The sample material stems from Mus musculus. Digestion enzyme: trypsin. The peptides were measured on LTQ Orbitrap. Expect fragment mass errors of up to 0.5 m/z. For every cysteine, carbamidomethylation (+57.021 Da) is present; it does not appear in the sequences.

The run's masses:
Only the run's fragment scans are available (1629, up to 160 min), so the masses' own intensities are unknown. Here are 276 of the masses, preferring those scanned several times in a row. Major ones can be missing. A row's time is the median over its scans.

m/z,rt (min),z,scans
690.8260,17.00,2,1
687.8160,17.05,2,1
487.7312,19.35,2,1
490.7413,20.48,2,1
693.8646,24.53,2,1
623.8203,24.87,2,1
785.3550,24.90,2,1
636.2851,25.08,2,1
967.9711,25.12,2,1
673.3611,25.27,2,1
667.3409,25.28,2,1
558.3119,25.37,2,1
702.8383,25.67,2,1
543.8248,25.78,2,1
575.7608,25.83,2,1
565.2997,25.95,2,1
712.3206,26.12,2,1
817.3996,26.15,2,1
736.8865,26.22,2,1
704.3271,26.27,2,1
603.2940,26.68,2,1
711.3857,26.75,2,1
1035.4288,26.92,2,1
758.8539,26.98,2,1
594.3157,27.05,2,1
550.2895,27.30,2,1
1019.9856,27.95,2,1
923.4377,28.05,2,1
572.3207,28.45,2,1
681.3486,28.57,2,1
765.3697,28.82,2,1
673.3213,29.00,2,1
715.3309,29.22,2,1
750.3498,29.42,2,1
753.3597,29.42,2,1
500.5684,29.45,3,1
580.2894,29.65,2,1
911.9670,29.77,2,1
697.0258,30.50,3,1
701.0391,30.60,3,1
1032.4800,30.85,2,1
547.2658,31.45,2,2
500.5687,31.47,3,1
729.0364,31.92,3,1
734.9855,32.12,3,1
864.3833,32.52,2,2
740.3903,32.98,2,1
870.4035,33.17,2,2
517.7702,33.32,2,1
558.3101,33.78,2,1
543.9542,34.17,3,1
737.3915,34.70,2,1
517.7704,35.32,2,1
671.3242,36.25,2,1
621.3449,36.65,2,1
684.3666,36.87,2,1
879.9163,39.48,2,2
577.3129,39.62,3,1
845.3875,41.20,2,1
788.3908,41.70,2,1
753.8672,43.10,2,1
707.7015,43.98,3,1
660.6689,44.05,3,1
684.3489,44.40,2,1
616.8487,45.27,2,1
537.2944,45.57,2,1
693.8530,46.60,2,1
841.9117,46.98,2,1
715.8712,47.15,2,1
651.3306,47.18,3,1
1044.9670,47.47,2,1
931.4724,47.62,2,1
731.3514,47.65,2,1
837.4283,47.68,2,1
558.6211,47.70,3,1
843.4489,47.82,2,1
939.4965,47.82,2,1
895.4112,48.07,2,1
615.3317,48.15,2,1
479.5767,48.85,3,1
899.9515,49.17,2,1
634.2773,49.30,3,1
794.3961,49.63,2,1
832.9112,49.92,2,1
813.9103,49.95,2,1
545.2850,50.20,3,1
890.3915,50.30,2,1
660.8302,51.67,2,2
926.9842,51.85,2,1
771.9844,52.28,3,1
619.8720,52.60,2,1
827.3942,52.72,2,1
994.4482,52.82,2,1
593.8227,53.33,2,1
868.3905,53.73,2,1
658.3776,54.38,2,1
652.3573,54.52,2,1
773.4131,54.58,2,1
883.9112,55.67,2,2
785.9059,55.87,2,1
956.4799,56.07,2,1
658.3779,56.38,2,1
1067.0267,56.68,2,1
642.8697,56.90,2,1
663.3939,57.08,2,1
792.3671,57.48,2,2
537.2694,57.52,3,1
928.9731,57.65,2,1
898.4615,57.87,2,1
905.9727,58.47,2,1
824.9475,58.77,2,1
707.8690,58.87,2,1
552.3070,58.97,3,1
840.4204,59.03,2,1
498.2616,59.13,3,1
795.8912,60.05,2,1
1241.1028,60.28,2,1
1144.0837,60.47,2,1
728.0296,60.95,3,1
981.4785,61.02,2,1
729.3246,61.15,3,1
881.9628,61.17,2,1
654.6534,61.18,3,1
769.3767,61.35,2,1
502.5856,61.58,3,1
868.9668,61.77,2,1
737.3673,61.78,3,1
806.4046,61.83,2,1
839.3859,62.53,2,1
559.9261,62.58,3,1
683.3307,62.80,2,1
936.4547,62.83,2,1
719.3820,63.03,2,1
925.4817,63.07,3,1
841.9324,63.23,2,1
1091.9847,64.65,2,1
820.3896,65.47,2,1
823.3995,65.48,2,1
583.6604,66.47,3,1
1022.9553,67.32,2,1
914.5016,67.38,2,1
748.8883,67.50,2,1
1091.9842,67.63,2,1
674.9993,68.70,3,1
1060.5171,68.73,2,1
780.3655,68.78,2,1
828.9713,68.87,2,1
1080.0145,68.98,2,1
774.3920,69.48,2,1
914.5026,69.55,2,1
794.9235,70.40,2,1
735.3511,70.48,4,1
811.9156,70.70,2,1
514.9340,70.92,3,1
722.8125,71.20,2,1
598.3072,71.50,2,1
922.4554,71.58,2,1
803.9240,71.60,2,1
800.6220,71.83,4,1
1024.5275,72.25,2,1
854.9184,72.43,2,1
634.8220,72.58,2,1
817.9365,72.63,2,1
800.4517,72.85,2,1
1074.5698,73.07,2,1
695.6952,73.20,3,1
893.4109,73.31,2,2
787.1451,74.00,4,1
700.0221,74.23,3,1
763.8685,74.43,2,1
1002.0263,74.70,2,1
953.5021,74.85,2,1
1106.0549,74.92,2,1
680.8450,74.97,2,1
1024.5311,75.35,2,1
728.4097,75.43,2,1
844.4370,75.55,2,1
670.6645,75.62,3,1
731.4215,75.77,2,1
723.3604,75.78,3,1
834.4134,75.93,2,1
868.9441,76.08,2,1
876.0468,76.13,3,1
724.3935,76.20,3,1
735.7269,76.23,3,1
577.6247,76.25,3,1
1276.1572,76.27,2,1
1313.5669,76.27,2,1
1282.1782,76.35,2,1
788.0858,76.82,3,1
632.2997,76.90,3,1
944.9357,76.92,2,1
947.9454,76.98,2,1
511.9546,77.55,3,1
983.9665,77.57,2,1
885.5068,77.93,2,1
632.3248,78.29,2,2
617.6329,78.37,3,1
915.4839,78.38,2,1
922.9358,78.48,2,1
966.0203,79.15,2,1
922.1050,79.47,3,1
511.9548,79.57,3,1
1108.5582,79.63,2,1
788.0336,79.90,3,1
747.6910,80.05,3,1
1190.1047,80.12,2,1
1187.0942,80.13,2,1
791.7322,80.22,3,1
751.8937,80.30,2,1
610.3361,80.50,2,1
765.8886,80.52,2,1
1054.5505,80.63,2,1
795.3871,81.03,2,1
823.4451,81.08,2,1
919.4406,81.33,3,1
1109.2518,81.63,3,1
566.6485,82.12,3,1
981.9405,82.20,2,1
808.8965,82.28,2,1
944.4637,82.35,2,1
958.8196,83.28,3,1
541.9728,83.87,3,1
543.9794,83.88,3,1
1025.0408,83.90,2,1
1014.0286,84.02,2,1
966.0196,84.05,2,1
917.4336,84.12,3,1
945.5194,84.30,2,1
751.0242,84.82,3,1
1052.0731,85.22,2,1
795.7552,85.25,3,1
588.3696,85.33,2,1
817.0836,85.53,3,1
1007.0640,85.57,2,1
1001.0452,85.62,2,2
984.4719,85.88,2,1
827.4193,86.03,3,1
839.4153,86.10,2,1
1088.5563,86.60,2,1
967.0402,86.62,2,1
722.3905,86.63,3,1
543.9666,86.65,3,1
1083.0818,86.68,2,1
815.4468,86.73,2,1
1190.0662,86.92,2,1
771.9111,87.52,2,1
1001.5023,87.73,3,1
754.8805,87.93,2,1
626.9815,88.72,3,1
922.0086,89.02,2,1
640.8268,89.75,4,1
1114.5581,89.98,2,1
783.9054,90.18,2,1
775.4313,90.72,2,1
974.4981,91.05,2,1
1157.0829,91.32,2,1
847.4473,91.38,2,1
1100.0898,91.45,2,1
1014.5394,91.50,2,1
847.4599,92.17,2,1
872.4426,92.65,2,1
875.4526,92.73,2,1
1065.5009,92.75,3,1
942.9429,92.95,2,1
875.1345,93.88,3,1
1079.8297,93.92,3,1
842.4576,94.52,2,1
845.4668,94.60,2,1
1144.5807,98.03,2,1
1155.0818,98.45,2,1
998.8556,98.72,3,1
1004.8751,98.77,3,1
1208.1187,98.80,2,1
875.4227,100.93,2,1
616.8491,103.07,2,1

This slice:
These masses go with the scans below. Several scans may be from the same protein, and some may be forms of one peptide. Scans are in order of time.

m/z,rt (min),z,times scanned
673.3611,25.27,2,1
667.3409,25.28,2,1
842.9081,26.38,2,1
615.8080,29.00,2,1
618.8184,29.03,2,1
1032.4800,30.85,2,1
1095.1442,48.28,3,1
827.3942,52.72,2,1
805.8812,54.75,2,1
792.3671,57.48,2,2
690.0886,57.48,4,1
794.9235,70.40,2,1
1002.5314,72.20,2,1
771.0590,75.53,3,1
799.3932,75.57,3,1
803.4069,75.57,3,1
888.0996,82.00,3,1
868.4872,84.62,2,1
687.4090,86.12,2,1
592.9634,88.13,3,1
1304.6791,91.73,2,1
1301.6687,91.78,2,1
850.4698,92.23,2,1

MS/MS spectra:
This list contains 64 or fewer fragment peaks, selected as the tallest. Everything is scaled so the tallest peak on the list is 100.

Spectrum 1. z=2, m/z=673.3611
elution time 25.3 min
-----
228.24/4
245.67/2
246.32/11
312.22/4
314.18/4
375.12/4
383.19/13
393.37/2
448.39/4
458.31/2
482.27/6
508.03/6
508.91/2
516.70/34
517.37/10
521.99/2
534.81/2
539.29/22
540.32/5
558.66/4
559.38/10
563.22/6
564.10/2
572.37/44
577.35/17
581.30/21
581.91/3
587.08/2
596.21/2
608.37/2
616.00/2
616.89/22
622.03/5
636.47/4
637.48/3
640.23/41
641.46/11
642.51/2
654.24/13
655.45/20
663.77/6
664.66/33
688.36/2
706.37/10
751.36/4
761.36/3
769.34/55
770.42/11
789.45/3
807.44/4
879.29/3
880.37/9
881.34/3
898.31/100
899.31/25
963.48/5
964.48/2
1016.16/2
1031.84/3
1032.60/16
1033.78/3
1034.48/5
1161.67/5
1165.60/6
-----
Best candidate: LAEK(+6.02)EETGVAMR(+6.02) (99%)
Source protein: Protein-glutamine gamma-glutamyltransferase 2 (Tgm2, P21981)
Explained peaks:
ion	m/z
y2 +MR(+6.02)	312.22
y3 +A	383.19
y4 +V	482.27
y5 +G	539.29
y6 +T	640.23
y7 +E	769.34
y8 +E	898.31
y9 +K(+6.02)	1032.60
y9 2+	516.70
y10 +E	1161.67
y10 2+	581.30
y11 2+ +A	616.89
b3 +LAE	314.18
b4 +K(+6.02)	448.39
b5 +E	577.35
b6 +E	706.37
b7 +T	807.44
b9 +GV	963.48
b10 +A	1034.48
b11 +M	1165.60
y7-H2O	751.36
y8-H2O	880.37
y10-H2O 2+	572.37
b5-H2O	559.38
b6-H2O	688.36
b7-H2O	789.45
precursor-H2O 2+	664.66
y5 isotope	540.32
y7 isotope	770.42
y8 isotope	899.31
b9 isotope	964.48
y9 isotope	1033.78

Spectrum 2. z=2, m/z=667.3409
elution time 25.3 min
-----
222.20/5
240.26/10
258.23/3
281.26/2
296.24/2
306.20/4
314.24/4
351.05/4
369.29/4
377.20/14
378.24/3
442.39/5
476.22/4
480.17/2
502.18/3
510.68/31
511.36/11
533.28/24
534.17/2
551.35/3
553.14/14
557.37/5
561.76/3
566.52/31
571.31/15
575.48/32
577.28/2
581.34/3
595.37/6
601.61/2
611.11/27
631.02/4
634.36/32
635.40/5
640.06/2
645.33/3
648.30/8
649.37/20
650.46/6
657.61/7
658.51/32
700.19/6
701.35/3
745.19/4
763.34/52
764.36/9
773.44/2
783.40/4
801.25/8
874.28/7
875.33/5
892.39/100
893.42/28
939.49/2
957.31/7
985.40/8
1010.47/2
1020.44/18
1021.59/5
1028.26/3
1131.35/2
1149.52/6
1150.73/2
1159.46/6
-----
Relative to scan 1, this peptide measures about 12.04 Da lighter. Recurring here: that scan's b3. Shifted by that mass, divided by the ion's charge: scan 1's y9 to 1020.44, y9 2+ to 510.68, y10 to 1149.52, y10 2+ to 575.48, y11 2+ to 611.11.
Best candidate: LAEKEETGVAMR (99%)
Source protein: Protein-glutamine gamma-glutamyltransferase 2 (Tgm2, P21981)
Explained peaks:
ion	m/z
y2 +MR	306.20
y3 +A	377.20
y4 +V	476.22
y5 +G	533.28
y6 +T	634.36
y7 +E	763.34
y8 +E	892.39
y9 +K	1020.44
y9 2+	510.68
y10 +E	1149.52
y10 2+	575.48
y11 2+ +A	611.11
b3 +LAE	314.24
b4 +K	442.39
b5 +E	571.31
b6 +E	700.19
b7 +T	801.25
b9 +GV	957.31
b11 +AM	1159.46
y8-H2O	874.28
b3-H2O	296.24
b5-H2O	553.14
b7-H2O	783.40
b9-H2O	939.49
b10-H2O	1010.47
precursor-H2O 2+	658.51
y3 isotope	378.24
y5 isotope	534.17
y6 isotope	635.40
b6 isotope	701.35
y7 isotope	764.36
y8 isotope	893.42
y9 isotope	1021.59

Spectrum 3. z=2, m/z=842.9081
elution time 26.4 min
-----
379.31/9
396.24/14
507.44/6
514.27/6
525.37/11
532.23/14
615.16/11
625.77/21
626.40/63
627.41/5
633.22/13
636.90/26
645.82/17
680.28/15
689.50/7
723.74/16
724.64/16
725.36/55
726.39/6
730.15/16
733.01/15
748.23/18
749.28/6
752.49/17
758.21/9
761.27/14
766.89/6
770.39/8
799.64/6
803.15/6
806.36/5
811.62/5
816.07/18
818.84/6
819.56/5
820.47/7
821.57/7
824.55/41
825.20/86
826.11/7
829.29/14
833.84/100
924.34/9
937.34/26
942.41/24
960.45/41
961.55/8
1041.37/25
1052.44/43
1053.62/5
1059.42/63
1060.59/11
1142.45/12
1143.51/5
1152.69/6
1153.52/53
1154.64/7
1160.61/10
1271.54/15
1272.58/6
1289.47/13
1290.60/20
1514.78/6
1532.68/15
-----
Best candidate: YGSSHTDVIVTENEK(+6.02) (99%)
Source protein: Delta-1-pyrroline-5-carboxylate synthase (Aldh18a1, Q9Z110)
Explained peaks:
ion	m/z
y3 +NEK(+6.02)	396.24
y4 +E	525.37
y5 +T	626.40
y6 +V	725.36
y8 +VI	937.34
y9 +D	1052.44
y10 +T	1153.52
y11 +H	1290.60
y11 2+	645.82
y12 2+ +S	689.50
y13 2+ +S	733.01
y14 2+ +G	761.27
b5	532.23
b6 +T	633.22
b7 +D	748.23
b9 +VI	960.45
b10 +V	1059.42
b11 +T	1160.61
b12 +E	1289.47
b14 +NE	1532.68
b14 2+	766.89
y7-H2O	820.47
y11-H2O 2+	636.90
y12-H2O 2+	680.28
y14-H2O 2+	752.49
b5-H2O	514.27
b6-H2O	615.16
b7-H2O	730.15
b8-H2O	829.29
b9-H2O	942.41
b10-H2O	1041.37
b11-H2O	1142.45
b12-H2O	1271.54
precursor-H2O 2+	833.84
y5 isotope	627.41
y6 isotope	726.39
b7 isotope	749.28
b9 isotope	961.55
y9 isotope	1053.62
b10 isotope	1060.59
y10 isotope	1154.64

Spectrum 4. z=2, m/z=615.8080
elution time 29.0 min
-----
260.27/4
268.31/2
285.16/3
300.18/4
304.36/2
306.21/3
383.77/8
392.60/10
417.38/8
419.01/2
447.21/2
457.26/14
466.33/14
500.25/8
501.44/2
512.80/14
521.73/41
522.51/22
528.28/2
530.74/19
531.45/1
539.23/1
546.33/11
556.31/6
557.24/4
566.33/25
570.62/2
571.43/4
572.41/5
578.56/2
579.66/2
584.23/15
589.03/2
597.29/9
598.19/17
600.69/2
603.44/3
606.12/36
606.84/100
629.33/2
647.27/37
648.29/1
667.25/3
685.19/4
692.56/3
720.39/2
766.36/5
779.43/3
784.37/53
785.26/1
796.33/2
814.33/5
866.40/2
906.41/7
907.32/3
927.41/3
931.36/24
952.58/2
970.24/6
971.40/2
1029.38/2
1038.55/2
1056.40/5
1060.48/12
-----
Best candidate: VAEFHTELER (99%)
Source protein: 26S proteasome non-ATPase regulatory subunit 8 (Psmd8, Q9CX56)
Explained peaks:
ion	m/z
y3 +LER	417.38
y4 +E	546.33
y5 +T	647.27
y6 +H	784.37
y6 2+	392.60
y7 +F	931.36
y7 2+	466.33
y8 +E	1060.48
y8 2+	530.74
b3 +VAE	300.18
b4 +F	447.21
b5 +H	584.23
b6 +T	685.19
b7 +E	814.33
b8 +L	927.41
b9 +E	1056.40
y4-H2O	528.28
y5-H2O	629.33
y6-H2O	766.36
y7-H2O 2+	457.26
y8-H2O 2+	521.73
b6-H2O	667.25
b7-H2O	796.33
a5	556.31
y9 2+ or b5-H2O	566.33
precursor-H2O 2+	606.84
y5 isotope	648.29
y6 isotope	785.26

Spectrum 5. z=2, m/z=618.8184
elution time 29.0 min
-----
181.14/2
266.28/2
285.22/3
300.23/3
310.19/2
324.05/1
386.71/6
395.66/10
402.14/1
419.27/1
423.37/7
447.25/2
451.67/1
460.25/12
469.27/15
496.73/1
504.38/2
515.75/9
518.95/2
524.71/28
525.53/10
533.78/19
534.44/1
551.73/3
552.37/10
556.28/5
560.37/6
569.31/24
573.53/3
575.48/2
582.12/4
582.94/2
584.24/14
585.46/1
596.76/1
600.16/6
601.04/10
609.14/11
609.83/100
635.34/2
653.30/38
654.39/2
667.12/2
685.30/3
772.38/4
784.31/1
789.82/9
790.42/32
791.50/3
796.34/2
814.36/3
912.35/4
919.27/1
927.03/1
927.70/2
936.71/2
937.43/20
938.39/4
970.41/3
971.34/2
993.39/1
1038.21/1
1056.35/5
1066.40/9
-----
Relative to scan 4, the neutral mass is about 6.02 Da heavier. Shared peaks include scan 4's b3, b5, b6, b7 and b9. Shifted by that mass, divided by the ion's charge: scan 4's y3 to 423.37, y4 to 552.37, y5 to 653.30, y6 to 790.42, y6 2+ to 395.66.
Best candidate: VAEFHTELER(+6.02) (99%)
Source protein: 26S proteasome non-ATPase regulatory subunit 8 (Psmd8, Q9CX56)
Explained peaks:
ion	m/z
y3 +LER(+6.02)	423.37
y4 +E	552.37
y5 +T	653.30
y6 +H	790.42
y6 2+	395.66
y7 +F	937.43
y7 2+	469.27
y8 +E	1066.40
y8 2+	533.78
y9 2+ +A	569.31
b3 +VAE	300.23
b5 +FH	584.24
b6 +T	685.30
b7 +E	814.36
b9 +LE	1056.35
y6-H2O	772.38
y7-H2O 2+	460.25
y8-H2O 2+	524.71
b7-H2O	796.34
a5	556.28
precursor-H2O 2+	609.83
y5 isotope	654.39
y6 isotope	791.50
y7 isotope	938.39

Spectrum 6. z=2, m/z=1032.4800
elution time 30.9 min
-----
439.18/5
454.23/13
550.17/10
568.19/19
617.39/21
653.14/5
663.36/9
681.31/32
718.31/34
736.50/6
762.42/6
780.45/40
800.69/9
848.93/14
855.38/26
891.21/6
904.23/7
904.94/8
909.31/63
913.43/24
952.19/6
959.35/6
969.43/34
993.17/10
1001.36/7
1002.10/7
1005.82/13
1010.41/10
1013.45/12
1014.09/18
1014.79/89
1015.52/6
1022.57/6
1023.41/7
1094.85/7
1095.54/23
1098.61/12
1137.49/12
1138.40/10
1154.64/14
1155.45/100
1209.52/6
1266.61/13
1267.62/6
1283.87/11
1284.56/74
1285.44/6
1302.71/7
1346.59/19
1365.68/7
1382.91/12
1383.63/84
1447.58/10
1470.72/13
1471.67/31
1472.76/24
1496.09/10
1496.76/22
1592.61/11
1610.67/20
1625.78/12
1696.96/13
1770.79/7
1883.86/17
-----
Best candidate: THEAEIVEGENHTYCIR(+6.02) (99%)
Source protein: Filamin-A (Flna, Q8BTM8)
Explained peaks:
ion	m/z
y3 +CIR(+6.02)	454.23
y4 +Y	617.39
y5 +T	718.31
y6 +H	855.38
y7 +N	969.43
y8 +E	1098.61
y9 +G	1155.45
y10 +E	1284.56
y11 +V	1383.63
y12 +I	1496.76
y13 +E	1625.78
y14 +A	1696.96
y14 2+	848.93
y15 2+ +E	913.43
b4	439.18
b5 +E	568.19
b6 +I	681.31
b7 +V	780.45
b8 +E	909.31
b10 +GE	1095.54
b11 +N	1209.52
b12 +H	1346.59
b13 +T	1447.58
b14 +Y	1610.67
b15 +C	1770.79
b16 +I	1883.86
y9-H2O	1137.49
y10-H2O	1266.61
y11-H2O	1365.68
b5-H2O	550.17
b6-H2O	663.36
b7-H2O	762.42
b14-H2O	1592.61
precursor-H2O 2+	1023.41
y9-H2O isotope	1138.40
y10 isotope	1285.44

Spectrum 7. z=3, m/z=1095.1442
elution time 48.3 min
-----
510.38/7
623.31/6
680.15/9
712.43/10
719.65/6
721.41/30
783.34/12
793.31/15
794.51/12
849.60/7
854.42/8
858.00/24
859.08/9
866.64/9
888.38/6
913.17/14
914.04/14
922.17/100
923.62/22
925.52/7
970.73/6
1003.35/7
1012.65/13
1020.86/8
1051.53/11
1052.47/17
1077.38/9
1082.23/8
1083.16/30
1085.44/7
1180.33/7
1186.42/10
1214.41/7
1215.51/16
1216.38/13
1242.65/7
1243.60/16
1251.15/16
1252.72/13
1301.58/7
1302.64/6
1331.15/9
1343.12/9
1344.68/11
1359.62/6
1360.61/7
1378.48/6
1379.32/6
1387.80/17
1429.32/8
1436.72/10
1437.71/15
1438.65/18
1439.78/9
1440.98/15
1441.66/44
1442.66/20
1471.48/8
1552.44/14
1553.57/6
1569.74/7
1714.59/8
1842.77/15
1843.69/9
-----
Best candidate: AADAHVDAHYYEQNEQPTGTCAACITGGNR(+6.02) (99%)
Source protein: Adenosine kinase (Adk, P55264)
Explained peaks:
ion	m/z
y5	510.38
y6 +I	623.31
y7 +C	783.34
y8 +A	854.42
y9 +A	925.52
y10 +C	1085.44
y11 +T	1186.42
y12 +G	1243.60
y13 +T	1344.68
y14 +P	1441.66
y14 2+	721.41
y15 +Q	1569.74
b7	680.15
b9 +AH	888.38
b10 +Y	1051.53
b11 +Y	1214.41
b13 +EQ	1471.48
b14 2+ +N	793.31
b15 +E	1714.59
b15 2+	858.00
b16 +Q	1842.77
b16 2+	922.17
b18 2+ +PT	1020.86
b21 2+ +GTC	1180.33
b22 2+ +A	1215.51
b23 2+ +A	1251.15
b24 2+ +C	1331.15
b25 2+ +I	1387.80
b29 2+	1552.44
b25-H2O 2+	1378.48
b26-H2O 2+	1429.32
y14 isotope	1442.66
b16 isotope	1843.69

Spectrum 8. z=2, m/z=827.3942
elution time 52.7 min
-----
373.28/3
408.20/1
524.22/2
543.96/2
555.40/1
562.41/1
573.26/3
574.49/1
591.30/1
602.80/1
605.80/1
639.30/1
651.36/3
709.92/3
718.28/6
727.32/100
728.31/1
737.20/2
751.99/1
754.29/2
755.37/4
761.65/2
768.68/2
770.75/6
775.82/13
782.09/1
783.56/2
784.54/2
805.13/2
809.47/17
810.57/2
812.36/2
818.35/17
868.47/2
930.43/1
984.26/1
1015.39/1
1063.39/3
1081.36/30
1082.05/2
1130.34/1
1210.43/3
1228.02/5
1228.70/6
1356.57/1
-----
Best candidate: LSPQFPSEEDSFHK(+6.02) (99%)
Source protein: Translation initiation factor eIF2B subunit beta (Eif2b2, Q99LD9)
Explained peaks:
ion	m/z
y4	524.22
y9	1081.36
y10 +F	1228.70
y12 2+ +PQ	727.32
y13 2+ +S	770.75
b5	573.26
y9-H2O	1063.39
y10-H2O	1210.43
y12-H2O 2+	718.28
precursor-H2O 2+	818.35

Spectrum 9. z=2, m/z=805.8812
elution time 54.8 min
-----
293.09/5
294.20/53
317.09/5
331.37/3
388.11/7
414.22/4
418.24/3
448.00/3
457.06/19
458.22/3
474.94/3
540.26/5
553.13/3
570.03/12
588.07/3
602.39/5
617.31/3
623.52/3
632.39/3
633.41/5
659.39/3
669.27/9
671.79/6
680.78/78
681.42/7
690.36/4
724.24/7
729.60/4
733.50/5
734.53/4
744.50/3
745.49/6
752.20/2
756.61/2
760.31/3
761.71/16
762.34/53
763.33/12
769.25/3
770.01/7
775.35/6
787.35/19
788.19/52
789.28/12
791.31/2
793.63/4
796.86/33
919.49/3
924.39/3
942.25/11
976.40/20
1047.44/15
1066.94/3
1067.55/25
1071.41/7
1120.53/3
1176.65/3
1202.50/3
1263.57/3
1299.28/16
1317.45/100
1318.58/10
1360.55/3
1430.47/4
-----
Best candidate: YSPSEAGLHEMDIR(+6.02) (99%)
Source protein: Filamin-A (Flna, Q8BTM8)
Explained peaks:
ion	m/z
y2 +IR(+6.02)	294.20
y4 +MD	540.26
y5 +E	669.27
y7 +LH	919.49
y8 +G	976.40
y9 +A	1047.44
y11 +SE	1263.57
y11 2+	632.39
y12 +P	1360.55
y12 2+	680.78
y13 2+ +S	724.24
b9	942.25
b10 +E	1071.41
b11 +M	1202.50
b12 +D	1317.45
b13 +I	1430.47
b6-H2O	617.31
b8-H2O	787.35
b9-H2O	924.39
precursor-H2O 2+	796.86
b12 isotope	1318.58

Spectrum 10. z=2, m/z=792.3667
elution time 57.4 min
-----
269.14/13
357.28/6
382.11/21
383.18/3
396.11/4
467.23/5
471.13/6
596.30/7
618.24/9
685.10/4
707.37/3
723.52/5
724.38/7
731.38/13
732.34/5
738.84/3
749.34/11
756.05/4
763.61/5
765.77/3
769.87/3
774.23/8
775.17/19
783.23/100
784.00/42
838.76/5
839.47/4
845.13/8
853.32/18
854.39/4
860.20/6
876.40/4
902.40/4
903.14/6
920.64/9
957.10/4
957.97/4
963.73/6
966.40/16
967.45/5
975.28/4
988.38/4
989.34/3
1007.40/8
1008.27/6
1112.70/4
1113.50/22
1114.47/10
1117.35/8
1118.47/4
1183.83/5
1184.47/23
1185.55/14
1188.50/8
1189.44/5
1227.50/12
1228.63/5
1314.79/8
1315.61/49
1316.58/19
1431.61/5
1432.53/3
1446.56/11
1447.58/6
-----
Best candidate: HMMAFIEQEANEK(+6.02) (99%)
Source protein: V-type proton ATPase subunit E 1 (Atp6v1e1, P50518) (or a close relative)
Explained peaks:
ion	m/z
y3 +NEK(+6.02)	396.11
y4 +A	467.23
y5 +E	596.30
y6 +Q	724.38
y7 +E	853.32
y8 +I	966.40
y9 +F	1113.50
y10 +A	1184.47
y11 +M	1315.61
y12 +M	1446.56
b2 +HM	269.14
b4 +MA	471.13
b5 +F	618.24
b6 +I	731.38
b7 +E	860.20
b8 +Q	988.38
b9 +E	1117.35
b10 +A	1188.50
b12 +NE	1431.61
b3-H2O	382.11
precursor-H2O 2+	783.23
b3-H2O isotope	383.18
b6 isotope	732.34
y7 isotope	854.39
y8 isotope	967.45
b8 isotope	989.34
y9 isotope	1114.47
b9 isotope	1118.47
y10 isotope	1185.55
b10 isotope	1189.44
y11 isotope	1316.58
b12 isotope	1432.53
y12 isotope	1447.58

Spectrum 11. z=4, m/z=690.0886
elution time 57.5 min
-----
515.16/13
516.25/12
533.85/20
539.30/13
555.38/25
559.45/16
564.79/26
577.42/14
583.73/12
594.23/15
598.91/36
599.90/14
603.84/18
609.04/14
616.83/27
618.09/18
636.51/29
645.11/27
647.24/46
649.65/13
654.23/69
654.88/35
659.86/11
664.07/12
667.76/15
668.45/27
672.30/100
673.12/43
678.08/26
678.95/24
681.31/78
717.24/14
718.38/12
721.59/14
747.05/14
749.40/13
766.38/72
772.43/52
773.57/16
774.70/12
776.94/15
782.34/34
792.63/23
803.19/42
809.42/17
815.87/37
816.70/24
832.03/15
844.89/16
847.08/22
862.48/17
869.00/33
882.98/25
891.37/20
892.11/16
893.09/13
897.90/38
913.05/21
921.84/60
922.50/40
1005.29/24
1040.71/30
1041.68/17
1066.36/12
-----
Best candidate: GPCEPGHQITETGEHPPLAATGELPR(+6.02) (80%)
Source protein: Protein ITPRID2 (Itprid2, Q922B9), if the peptide is right
Explained peaks:
ion	m/z
y5	577.42
y7 +AT	749.40
y17 2+	891.37
y22 3+	772.43
b10 2+	539.30
b11 2+ +E	603.84
b12 2+ +T	654.23
b15 2+ +GEH	815.87
b17 2+ +PP	913.05
b19 2+ +LA	1005.29
b20 2+ +A	1040.71

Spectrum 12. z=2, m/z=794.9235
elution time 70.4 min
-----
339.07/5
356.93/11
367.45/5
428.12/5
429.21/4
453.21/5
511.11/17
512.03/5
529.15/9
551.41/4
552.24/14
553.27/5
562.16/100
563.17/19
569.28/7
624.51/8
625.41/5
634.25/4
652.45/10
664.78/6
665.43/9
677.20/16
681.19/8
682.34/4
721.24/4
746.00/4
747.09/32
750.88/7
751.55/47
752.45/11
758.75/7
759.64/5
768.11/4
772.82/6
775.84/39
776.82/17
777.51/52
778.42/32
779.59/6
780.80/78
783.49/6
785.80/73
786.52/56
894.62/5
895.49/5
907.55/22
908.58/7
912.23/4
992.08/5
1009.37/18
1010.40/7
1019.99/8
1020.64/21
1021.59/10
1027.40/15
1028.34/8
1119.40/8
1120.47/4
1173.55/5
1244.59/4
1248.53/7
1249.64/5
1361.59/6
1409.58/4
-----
Best candidate: QVIEVLETDPHFR(+6.02) (99%)
Source protein: Nucleobindin-2 (Nucb2, P81117)
Explained peaks:
ion	m/z
y4	562.16
y5 +D	677.20
y7 +ET	907.55
y8 +L	1020.64
y8 2+	511.11
y9 +V	1119.40
y10 +E	1248.53
y11 +I	1361.59
y11 2+	681.19
b5	569.28
b8 +LET	912.23
b9 +D	1027.40
b4-NH3	453.21
b5-NH3	552.24
b6-NH3	665.43
b8-NH3	895.49
b9-H2O	1009.37
b11-NH3	1244.59
precursor-H2O 2+	785.80
b5-NH3 isotope	553.27
y4 isotope	563.17
y7 isotope	908.58
y8 isotope	1021.59
b9 isotope	1028.34
y9 isotope	1120.47
y10 isotope	1249.64

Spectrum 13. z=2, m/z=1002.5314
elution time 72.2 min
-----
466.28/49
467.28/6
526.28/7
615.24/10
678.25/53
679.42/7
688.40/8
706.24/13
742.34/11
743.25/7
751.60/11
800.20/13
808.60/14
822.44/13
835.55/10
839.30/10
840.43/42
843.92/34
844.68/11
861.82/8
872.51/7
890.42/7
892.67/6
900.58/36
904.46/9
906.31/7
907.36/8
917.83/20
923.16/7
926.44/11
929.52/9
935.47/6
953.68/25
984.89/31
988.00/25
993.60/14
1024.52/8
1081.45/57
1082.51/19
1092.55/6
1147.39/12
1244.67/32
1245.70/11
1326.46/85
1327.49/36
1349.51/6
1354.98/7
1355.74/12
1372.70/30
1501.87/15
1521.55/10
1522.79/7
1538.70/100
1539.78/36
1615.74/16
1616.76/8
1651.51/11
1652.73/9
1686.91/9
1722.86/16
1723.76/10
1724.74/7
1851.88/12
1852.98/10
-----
Best candidate: GFLANEQYGALR(+6.02)PDLAEK(+6.02) (99%)
Source protein: 5'(3')-deoxyribonucleotidase, cytosolic type (Nt5c, Q9JM14)
Explained peaks:
ion	m/z
y4	466.28
y6 +PD	678.25
y7 +R(+6.02)	840.43
y8 +L	953.68
y9 +A	1024.52
y10 +G	1081.45
y11 +Y	1244.67
y12 +Q	1372.70
y13 +E	1501.87
y13 2+	751.60
y14 +N	1615.74
y14 2+	808.60
y15 +A	1686.91
y15 2+	843.92
y16 2+ +L	900.58
b14	1538.70
b16 +LA	1722.86
b16 2+	861.82
b17 +E	1851.88
b17 2+	926.44
y7-H2O	822.44
y8-H2O	935.47
y12-NH3	1355.74
b6-NH3	615.24
b7-H2O	742.34
b8-NH3	906.31
b11-NH3	1147.39
precursor-H2O 2+	993.60
y4 isotope	467.28
y6 isotope	679.42
y10 isotope	1082.51
y11 isotope	1245.70
b14 isotope	1539.78
y14 isotope	1616.76
b16 isotope	1723.76
b17 isotope	1852.98

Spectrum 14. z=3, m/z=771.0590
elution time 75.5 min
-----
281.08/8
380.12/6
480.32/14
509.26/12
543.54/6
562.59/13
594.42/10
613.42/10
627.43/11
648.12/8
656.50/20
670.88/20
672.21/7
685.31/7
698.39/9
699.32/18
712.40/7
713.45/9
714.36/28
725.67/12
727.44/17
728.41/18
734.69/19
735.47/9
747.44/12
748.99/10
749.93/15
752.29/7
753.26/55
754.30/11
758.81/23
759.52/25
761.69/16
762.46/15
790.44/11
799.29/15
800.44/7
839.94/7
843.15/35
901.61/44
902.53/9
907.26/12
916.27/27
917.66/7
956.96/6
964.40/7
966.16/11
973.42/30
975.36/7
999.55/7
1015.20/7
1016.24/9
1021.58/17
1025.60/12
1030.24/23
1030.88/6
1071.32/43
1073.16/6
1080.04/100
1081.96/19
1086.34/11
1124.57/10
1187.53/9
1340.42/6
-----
Best candidate: GAHGIIVVYDVTDQESFNNVK(+6.02) (99%)
Source protein: Ras-related protein Rab-1A (Rab1a, P62821)
Explained peaks:
ion	m/z
y4	480.32
y5 +F	627.43
y6 +S	714.36
y9 +DQE	1086.34
y10 +T	1187.53
y10 2+	594.42
y19 3+	728.41
y20 3+ +A	752.29
b7	648.12
b8 +V	747.44
b10 +YD	1025.60
b11 +V	1124.57
b12 2+ +T	613.42
b13 +D	1340.42
b13 2+	670.88
b14 2+ +Q	734.69
b15 2+ +E	799.29
b16 2+ +S	843.15
b17 2+ +F	916.27
b18 2+ +N	973.42
b19 2+ +N	1030.88
b20 2+ +V	1080.04
b15-H2O 2+	790.44
b18-H2O 2+	964.40
b19-H2O 2+	1021.58
b20-H2O 2+	1071.32

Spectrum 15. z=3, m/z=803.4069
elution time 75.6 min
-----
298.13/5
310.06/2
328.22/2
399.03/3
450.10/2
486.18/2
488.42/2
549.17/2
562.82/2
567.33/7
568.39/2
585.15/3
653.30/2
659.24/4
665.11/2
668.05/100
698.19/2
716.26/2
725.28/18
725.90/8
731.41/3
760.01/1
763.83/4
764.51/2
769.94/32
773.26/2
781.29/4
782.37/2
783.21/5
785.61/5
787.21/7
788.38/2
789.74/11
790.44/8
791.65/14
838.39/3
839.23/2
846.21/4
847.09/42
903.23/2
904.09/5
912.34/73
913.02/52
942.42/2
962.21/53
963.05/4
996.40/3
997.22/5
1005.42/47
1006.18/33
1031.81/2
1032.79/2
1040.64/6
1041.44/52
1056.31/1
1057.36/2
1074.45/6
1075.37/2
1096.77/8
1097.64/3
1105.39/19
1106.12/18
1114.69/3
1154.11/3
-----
Best candidate: TPEASVMNEDPISNLCR(+6.02)PPLR(+6.02) (99%)
Source protein: Torsin-1A-interacting protein 1 (Tor1aip1, Q921T2)
Explained peaks:
ion	m/z
y9 2+	562.82
y11 2+ +PI	668.05
y12 2+ +D	725.28
y13 2+ +E	789.74
y14 2+ +N	847.09
y15 2+ +M	912.34
y16 2+ +V	962.21
y17 2+ +S	1005.42
y18 2+ +A	1041.44
y20 2+ +PE	1154.11
y20 3+	769.94
b5	486.18
b6 +V	585.15
b7 +M	716.26
b10 +NED	1074.45
b20 2+	1114.69
b6-H2O	567.33
y19 2+ or b20-H2O 2+	1105.39
b6-H2O isotope	568.39
b10 isotope	1075.37

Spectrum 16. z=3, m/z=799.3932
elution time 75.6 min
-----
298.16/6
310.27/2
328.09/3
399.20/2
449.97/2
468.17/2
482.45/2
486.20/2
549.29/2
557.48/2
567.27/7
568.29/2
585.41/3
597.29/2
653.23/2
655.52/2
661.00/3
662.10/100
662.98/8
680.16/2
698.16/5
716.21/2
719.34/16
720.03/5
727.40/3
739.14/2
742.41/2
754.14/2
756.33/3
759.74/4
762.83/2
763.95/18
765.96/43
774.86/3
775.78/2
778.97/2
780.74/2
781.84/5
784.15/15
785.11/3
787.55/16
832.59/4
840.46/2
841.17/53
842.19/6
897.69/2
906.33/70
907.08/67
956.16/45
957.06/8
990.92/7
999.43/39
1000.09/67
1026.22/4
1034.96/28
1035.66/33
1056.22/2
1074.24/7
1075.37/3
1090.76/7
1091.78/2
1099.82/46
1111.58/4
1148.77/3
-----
Relative to scan 15, this peptide measures about 12.04 Da lighter. The peaks in common include that scan's b6 and b7. Moved by the same mass, divided by the ion's charge: scan 15's y11 2+ to 662.10, y12 2+ to 719.34, y13 2+ to 784.15, y14 2+ to 841.17, y15 2+ to 906.33.
Best candidate: TPEASVMNEDPISNLCRPPLR (99%)
Source protein: Torsin-1A-interacting protein 1 (Tor1aip1, Q921T2)
Explained peaks:
ion	m/z
y4	482.45
y11 2+	662.10
y12 2+ +D	719.34
y13 2+ +E	784.15
y14 2+ +N	841.17
y15 2+ +M	906.33
y16 2+ +V	956.16
y17 2+ +S	999.43
y18 2+ +A	1034.96
y19 2+ +E	1099.82
y20 3+ +P	765.96
b3 +TPE	328.09
b4 +A	399.20
b6 +SV	585.41
b7 +M	716.21
b20 2+	1111.58
b6-H2O	567.27
b6-H2O isotope	568.29

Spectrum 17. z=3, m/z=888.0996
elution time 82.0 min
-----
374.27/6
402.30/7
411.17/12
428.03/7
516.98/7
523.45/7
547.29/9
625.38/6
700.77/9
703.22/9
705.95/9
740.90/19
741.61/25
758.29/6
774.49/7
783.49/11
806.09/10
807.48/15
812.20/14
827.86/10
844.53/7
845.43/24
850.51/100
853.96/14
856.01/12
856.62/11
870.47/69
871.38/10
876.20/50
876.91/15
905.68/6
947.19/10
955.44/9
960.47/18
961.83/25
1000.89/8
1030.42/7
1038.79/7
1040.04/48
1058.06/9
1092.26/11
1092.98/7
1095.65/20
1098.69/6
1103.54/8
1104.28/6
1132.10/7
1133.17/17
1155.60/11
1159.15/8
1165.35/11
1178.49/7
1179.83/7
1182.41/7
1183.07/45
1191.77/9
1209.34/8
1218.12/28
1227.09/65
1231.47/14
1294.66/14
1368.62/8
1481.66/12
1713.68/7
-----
Best candidate: LPSTGEGTQFYLFEHVDNAQQFK(+6.02) (99%)
Source protein: Heme oxygenase 2 (Hmox2, O70252)
Explained peaks:
ion	m/z
y8	955.44
y9 +H	1092.26
y11 +FE	1368.62
y12 +L	1481.66
y15 2+ +QFY	960.47
y18 2+ +EGT	1104.28
y20 2+ +TG	1183.07
y22 3+ +PS	850.51
b12	1294.66
b17 2+	961.83
y3-NH3	411.17
y17-H2O 2+	1030.42
b15-H2O 2+	845.43
y12 2+ or y6	741.61

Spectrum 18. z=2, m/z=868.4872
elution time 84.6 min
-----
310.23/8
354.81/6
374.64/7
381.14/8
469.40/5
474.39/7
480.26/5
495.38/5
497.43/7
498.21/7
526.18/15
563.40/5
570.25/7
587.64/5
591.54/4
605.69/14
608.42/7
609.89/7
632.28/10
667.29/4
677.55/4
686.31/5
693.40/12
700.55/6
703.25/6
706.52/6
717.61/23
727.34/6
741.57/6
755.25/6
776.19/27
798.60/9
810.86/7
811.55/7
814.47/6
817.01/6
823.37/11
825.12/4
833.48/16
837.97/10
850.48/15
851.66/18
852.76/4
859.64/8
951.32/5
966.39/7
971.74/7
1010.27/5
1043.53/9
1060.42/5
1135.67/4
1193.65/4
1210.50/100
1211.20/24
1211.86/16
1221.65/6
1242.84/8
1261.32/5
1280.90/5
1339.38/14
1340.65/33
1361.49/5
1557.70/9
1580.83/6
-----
Best candidate: GLLIEPAANSYLLAER(+6.02) (99%)
Source protein: Protein-glutamine gamma-glutamyltransferase 2 (Tgm2, P21981)
Explained peaks:
ion	m/z
y2 +ER(+6.02)	310.23
y3 +A	381.14
y11	1210.50
y11 2+	605.69
y12 +E	1339.38
b5	526.18
b10	966.39
b12 +YL	1242.84
y11-NH3	1193.65
a5	498.21
precursor-H2O 2+	859.64

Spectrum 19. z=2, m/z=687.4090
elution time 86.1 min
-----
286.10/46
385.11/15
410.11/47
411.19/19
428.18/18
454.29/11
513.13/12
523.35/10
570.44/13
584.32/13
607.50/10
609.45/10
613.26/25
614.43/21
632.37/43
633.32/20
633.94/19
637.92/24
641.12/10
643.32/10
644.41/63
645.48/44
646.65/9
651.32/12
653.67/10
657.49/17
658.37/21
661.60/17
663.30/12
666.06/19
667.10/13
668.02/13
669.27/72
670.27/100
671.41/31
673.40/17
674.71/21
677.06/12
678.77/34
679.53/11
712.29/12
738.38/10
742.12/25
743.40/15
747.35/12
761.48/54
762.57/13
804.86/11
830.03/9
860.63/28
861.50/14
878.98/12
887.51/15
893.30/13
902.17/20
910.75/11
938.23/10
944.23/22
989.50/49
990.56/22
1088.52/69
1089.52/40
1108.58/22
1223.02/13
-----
Best candidate: VWVEVEPVGLLK(+6.02) (99%)
Source protein: Cell surface glycoprotein MUC18 (Mcam, Q8R2Y2)
Explained peaks:
ion	m/z
y6	632.37
y7 +E	761.48
y8 +V	860.63
y9 +E	989.50
y10 +V	1088.52
y11 2+ +W	637.92
b2 +VW	286.10
b3 +V	385.11
b5 +EV	613.26
b10	1108.58
y7-H2O	743.40
precursor-H2O 2+	678.77
y6 isotope	633.32
y7 isotope	762.57
y8 isotope	861.50
y9 isotope	990.56
y10 isotope	1089.52

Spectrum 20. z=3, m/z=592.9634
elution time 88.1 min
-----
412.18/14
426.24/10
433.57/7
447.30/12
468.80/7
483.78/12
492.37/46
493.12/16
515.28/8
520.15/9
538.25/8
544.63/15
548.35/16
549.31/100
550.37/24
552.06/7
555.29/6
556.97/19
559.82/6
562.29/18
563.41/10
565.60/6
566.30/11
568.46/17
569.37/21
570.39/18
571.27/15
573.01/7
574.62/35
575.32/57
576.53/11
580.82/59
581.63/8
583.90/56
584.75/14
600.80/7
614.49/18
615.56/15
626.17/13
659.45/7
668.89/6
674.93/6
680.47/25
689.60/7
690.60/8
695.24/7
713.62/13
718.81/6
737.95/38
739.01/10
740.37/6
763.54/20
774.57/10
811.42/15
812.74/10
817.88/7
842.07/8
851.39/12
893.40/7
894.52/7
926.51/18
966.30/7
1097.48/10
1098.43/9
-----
Best candidate: AAVMHDILDMMPEGIK(+6.02) (99%)
Source protein: Pre-mRNA-processing-splicing factor 8 (Prpf8, Q99PV0)
Explained peaks:
ion	m/z
y5	549.31
y6 +M	680.47
y7 +M	811.42
y8 +D	926.51
y9 2+ +L	520.15
y14 2+	817.88
b8	851.39
b8 2+	426.24
b9 +D	966.30
b9 2+	483.78
b10 +M	1097.48
b15 2+	812.74
b5-H2O	492.37
y5 isotope	550.37
b10 isotope	1098.43

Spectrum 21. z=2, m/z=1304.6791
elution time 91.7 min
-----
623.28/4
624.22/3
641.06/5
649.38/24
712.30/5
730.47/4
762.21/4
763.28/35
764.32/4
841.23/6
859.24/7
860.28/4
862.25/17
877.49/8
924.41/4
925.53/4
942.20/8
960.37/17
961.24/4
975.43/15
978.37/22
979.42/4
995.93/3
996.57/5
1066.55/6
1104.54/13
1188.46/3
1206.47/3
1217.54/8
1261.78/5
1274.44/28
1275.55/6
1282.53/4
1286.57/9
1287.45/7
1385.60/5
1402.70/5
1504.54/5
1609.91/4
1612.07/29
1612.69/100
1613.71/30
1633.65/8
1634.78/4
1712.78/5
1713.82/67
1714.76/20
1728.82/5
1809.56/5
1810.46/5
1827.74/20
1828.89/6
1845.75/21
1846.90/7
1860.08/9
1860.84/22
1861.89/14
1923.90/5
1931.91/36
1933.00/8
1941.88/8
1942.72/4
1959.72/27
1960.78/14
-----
Best candidate: SSGTASSVAFTPLQGLEIVNPQAAEK(+6.02) (90%)
Source protein: U4/U6 small nuclear ribonucleoprotein Prp31 (Prpf31, Q8CCF0)
Explained peaks:
ion	m/z
y6	649.38
y7 +N	763.28
y8 +V	862.25
y9 +I	975.43
y10 +E	1104.54
y11 +L	1217.54
y12 +G	1274.44
y13 +Q	1402.70
y15 +PL	1612.69
y16 +T	1713.82
y17 +F	1860.84
y18 +A	1931.91
b11	996.57
b13 +PL	1206.47
b16 +QGL	1504.54
b17 +E	1633.65
b19 +IV	1845.75
b20 +N	1959.72
y13-NH3	1385.60
b10-H2O	877.49
b11-H2O	978.37
b13-H2O	1188.46
b18-H2O	1728.82
b19-H2O	1827.74
b20-H2O	1941.88
y7 isotope	764.32
b11-H2O isotope	979.42
y12 isotope	1275.55
y15 isotope	1613.71
b17 isotope	1634.78
y16 isotope	1714.76
b19 isotope	1846.90
y17 isotope	1861.89
y18 isotope	1933.00
b20 isotope	1960.78

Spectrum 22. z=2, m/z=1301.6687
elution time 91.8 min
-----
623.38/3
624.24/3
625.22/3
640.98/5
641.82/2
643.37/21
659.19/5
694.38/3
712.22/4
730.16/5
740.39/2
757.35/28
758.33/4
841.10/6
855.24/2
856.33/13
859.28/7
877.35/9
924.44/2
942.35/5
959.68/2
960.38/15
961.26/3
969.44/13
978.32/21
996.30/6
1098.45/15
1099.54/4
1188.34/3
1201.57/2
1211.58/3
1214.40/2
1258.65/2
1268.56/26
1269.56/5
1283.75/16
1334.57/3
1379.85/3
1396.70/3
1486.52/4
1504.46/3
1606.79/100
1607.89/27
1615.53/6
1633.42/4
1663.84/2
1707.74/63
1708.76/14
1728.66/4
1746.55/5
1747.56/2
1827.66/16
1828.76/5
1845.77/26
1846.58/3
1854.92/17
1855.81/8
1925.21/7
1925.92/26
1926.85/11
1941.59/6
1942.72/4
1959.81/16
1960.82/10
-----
Compared with scan 21, the neutral mass is about 6.02 Da lighter. Recurring here: that scan's b11, b19 and b20. Shifted by that mass: scan 21's y6 to 643.37, y7 to 757.35, y8 to 856.33, y9 to 969.44, y10 to 1098.45.
Best candidate: SSGTASSVAFTPLQGLEIVNPQAAEK (99%)
Source protein: U4/U6 small nuclear ribonucleoprotein Prp31 (Prpf31, Q8CCF0)
Explained peaks:
ion	m/z
y6	643.37
y7 +N	757.35
y8 +V	856.33
y9 +I	969.44
y10 +E	1098.45
y11 +L	1211.58
y12 +G	1268.56
y13 +Q	1396.70
y15 +PL	1606.79
y16 +T	1707.74
y17 +F	1854.92
y18 +A	1925.92
b11	996.30
b14 +PLQ	1334.57
b19	1845.77
b20 +N	1959.81
y6-H2O	625.22
b8-H2O	659.19
b9-H2O	730.16
b10-H2O	877.35
b11-H2O	978.32
y7 isotope	758.33
y10 isotope	1099.54
y12 isotope	1269.56
y15 isotope	1607.89
y16 isotope	1708.76
b19 isotope	1846.58
y17 isotope	1855.81
y18 isotope	1926.85
b20 isotope	1960.82

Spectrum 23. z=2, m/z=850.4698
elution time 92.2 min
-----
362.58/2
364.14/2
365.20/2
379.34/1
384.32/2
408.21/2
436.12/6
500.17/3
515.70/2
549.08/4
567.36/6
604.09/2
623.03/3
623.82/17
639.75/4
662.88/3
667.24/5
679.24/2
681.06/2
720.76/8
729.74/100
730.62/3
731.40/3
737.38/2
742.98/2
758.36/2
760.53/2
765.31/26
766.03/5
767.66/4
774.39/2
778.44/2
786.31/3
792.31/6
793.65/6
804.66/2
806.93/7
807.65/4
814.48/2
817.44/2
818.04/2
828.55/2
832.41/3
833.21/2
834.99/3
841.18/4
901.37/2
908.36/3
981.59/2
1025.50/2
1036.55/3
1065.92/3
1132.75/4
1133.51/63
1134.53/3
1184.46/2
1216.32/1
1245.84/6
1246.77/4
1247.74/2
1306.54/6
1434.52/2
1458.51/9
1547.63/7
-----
Best candidate: GLAPDLPEDLYHLIK(+6.02) (99%)
Source protein: Small ribosomal subunit protein uS15 (Rps13, P62301)
Explained peaks:
ion	m/z
y5	679.24
y6 +L	792.31
y8 +ED	1036.55
y9 +P	1133.51
y10 2+ +L	623.82
y12 +PD	1458.51
y12 2+	729.74
b9	908.36
b13	1434.52
b14 +I	1547.63
b5-H2O	436.12
y13 2+ or a8	765.31
y9 isotope	1134.53

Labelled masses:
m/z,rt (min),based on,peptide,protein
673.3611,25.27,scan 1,LAEK(+6.02)EETGVAMR(+6.02),Tgm2
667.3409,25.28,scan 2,LAEKEETGVAMR,Tgm2
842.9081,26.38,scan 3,YGSSHTDVIVTENEK(+6.02),Aldh18a1
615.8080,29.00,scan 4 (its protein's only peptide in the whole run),VAEFHTELER,Psmd8 (rests on one peptide)
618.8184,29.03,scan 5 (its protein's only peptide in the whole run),VAEFHTELER(+6.02),Psmd8 (rests on one peptide)
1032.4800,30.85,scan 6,THEAEIVEGENHTYCIR(+6.02),Flna
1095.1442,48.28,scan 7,AADAHVDAHYYEQNEQPTGTCAACITGGNR(+6.02),Adk
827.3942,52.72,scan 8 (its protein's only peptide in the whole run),LSPQFPSEEDSFHK(+6.02),Eif2b2 (rests on one peptide)
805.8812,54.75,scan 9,YSPSEAGLHEMDIR(+6.02),Flna
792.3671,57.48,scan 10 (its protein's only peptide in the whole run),HMMAFIEQEANEK(+6.02),Atp6v1e1 (or a close relative) (rests on one peptide)
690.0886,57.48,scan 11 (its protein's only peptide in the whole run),GPCEPGHQITETGEHPPLAATGELPR(+6.02) (uncertain),"Itprid2, if the peptide is right (rests on one peptide)"
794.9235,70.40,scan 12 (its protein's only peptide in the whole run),QVIEVLETDPHFR(+6.02),Nucb2 (rests on one peptide)
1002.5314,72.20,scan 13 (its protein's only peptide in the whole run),GFLANEQYGALR(+6.02)PDLAEK(+6.02),Nt5c (rests on one peptide)
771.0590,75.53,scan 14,GAHGIIVVYDVTDQESFNNVK(+6.02),Rab1a
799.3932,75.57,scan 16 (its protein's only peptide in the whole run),TPEASVMNEDPISNLCRPPLR,Tor1aip1 (rests on one peptide)
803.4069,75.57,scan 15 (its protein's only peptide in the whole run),TPEASVMNEDPISNLCR(+6.02)PPLR(+6.02),Tor1aip1 (rests on one peptide)
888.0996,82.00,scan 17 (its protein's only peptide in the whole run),LPSTGEGTQFYLFEHVDNAQQFK(+6.02),Hmox2 (rests on one peptide)
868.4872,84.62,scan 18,GLLIEPAANSYLLAER(+6.02),Tgm2
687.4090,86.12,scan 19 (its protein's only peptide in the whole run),VWVEVEPVGLLK(+6.02),Mcam (rests on one peptide)
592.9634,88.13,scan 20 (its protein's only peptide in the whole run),AAVMHDILDMMPEGIK(+6.02),Prpf8 (rests on one peptide)
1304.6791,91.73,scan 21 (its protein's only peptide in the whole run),SSGTASSVAFTPLQGLEIVNPQAAEK(+6.02),Prpf31 (rests on one peptide)
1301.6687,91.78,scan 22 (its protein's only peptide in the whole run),SSGTASSVAFTPLQGLEIVNPQAAEK,Prpf31 (rests on one peptide)
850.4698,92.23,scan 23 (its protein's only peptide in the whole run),GLAPDLPEDLYHLIK(+6.02),Rps13 (rests on one peptide)

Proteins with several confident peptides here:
- Scans 1, 2 and 18: 2 peptides of Protein-glutamine gamma-glutamyltransferase 2 (Tgm2, P21981). These scans cover residues 465-476 and 564-579 of its 686 residues.
- Scans 6 and 9: 2 peptides of Filamin-A (Flna, Q8BTM8). These scans cover residues 1832-1845 and 2185-2201 of its 2647 residues.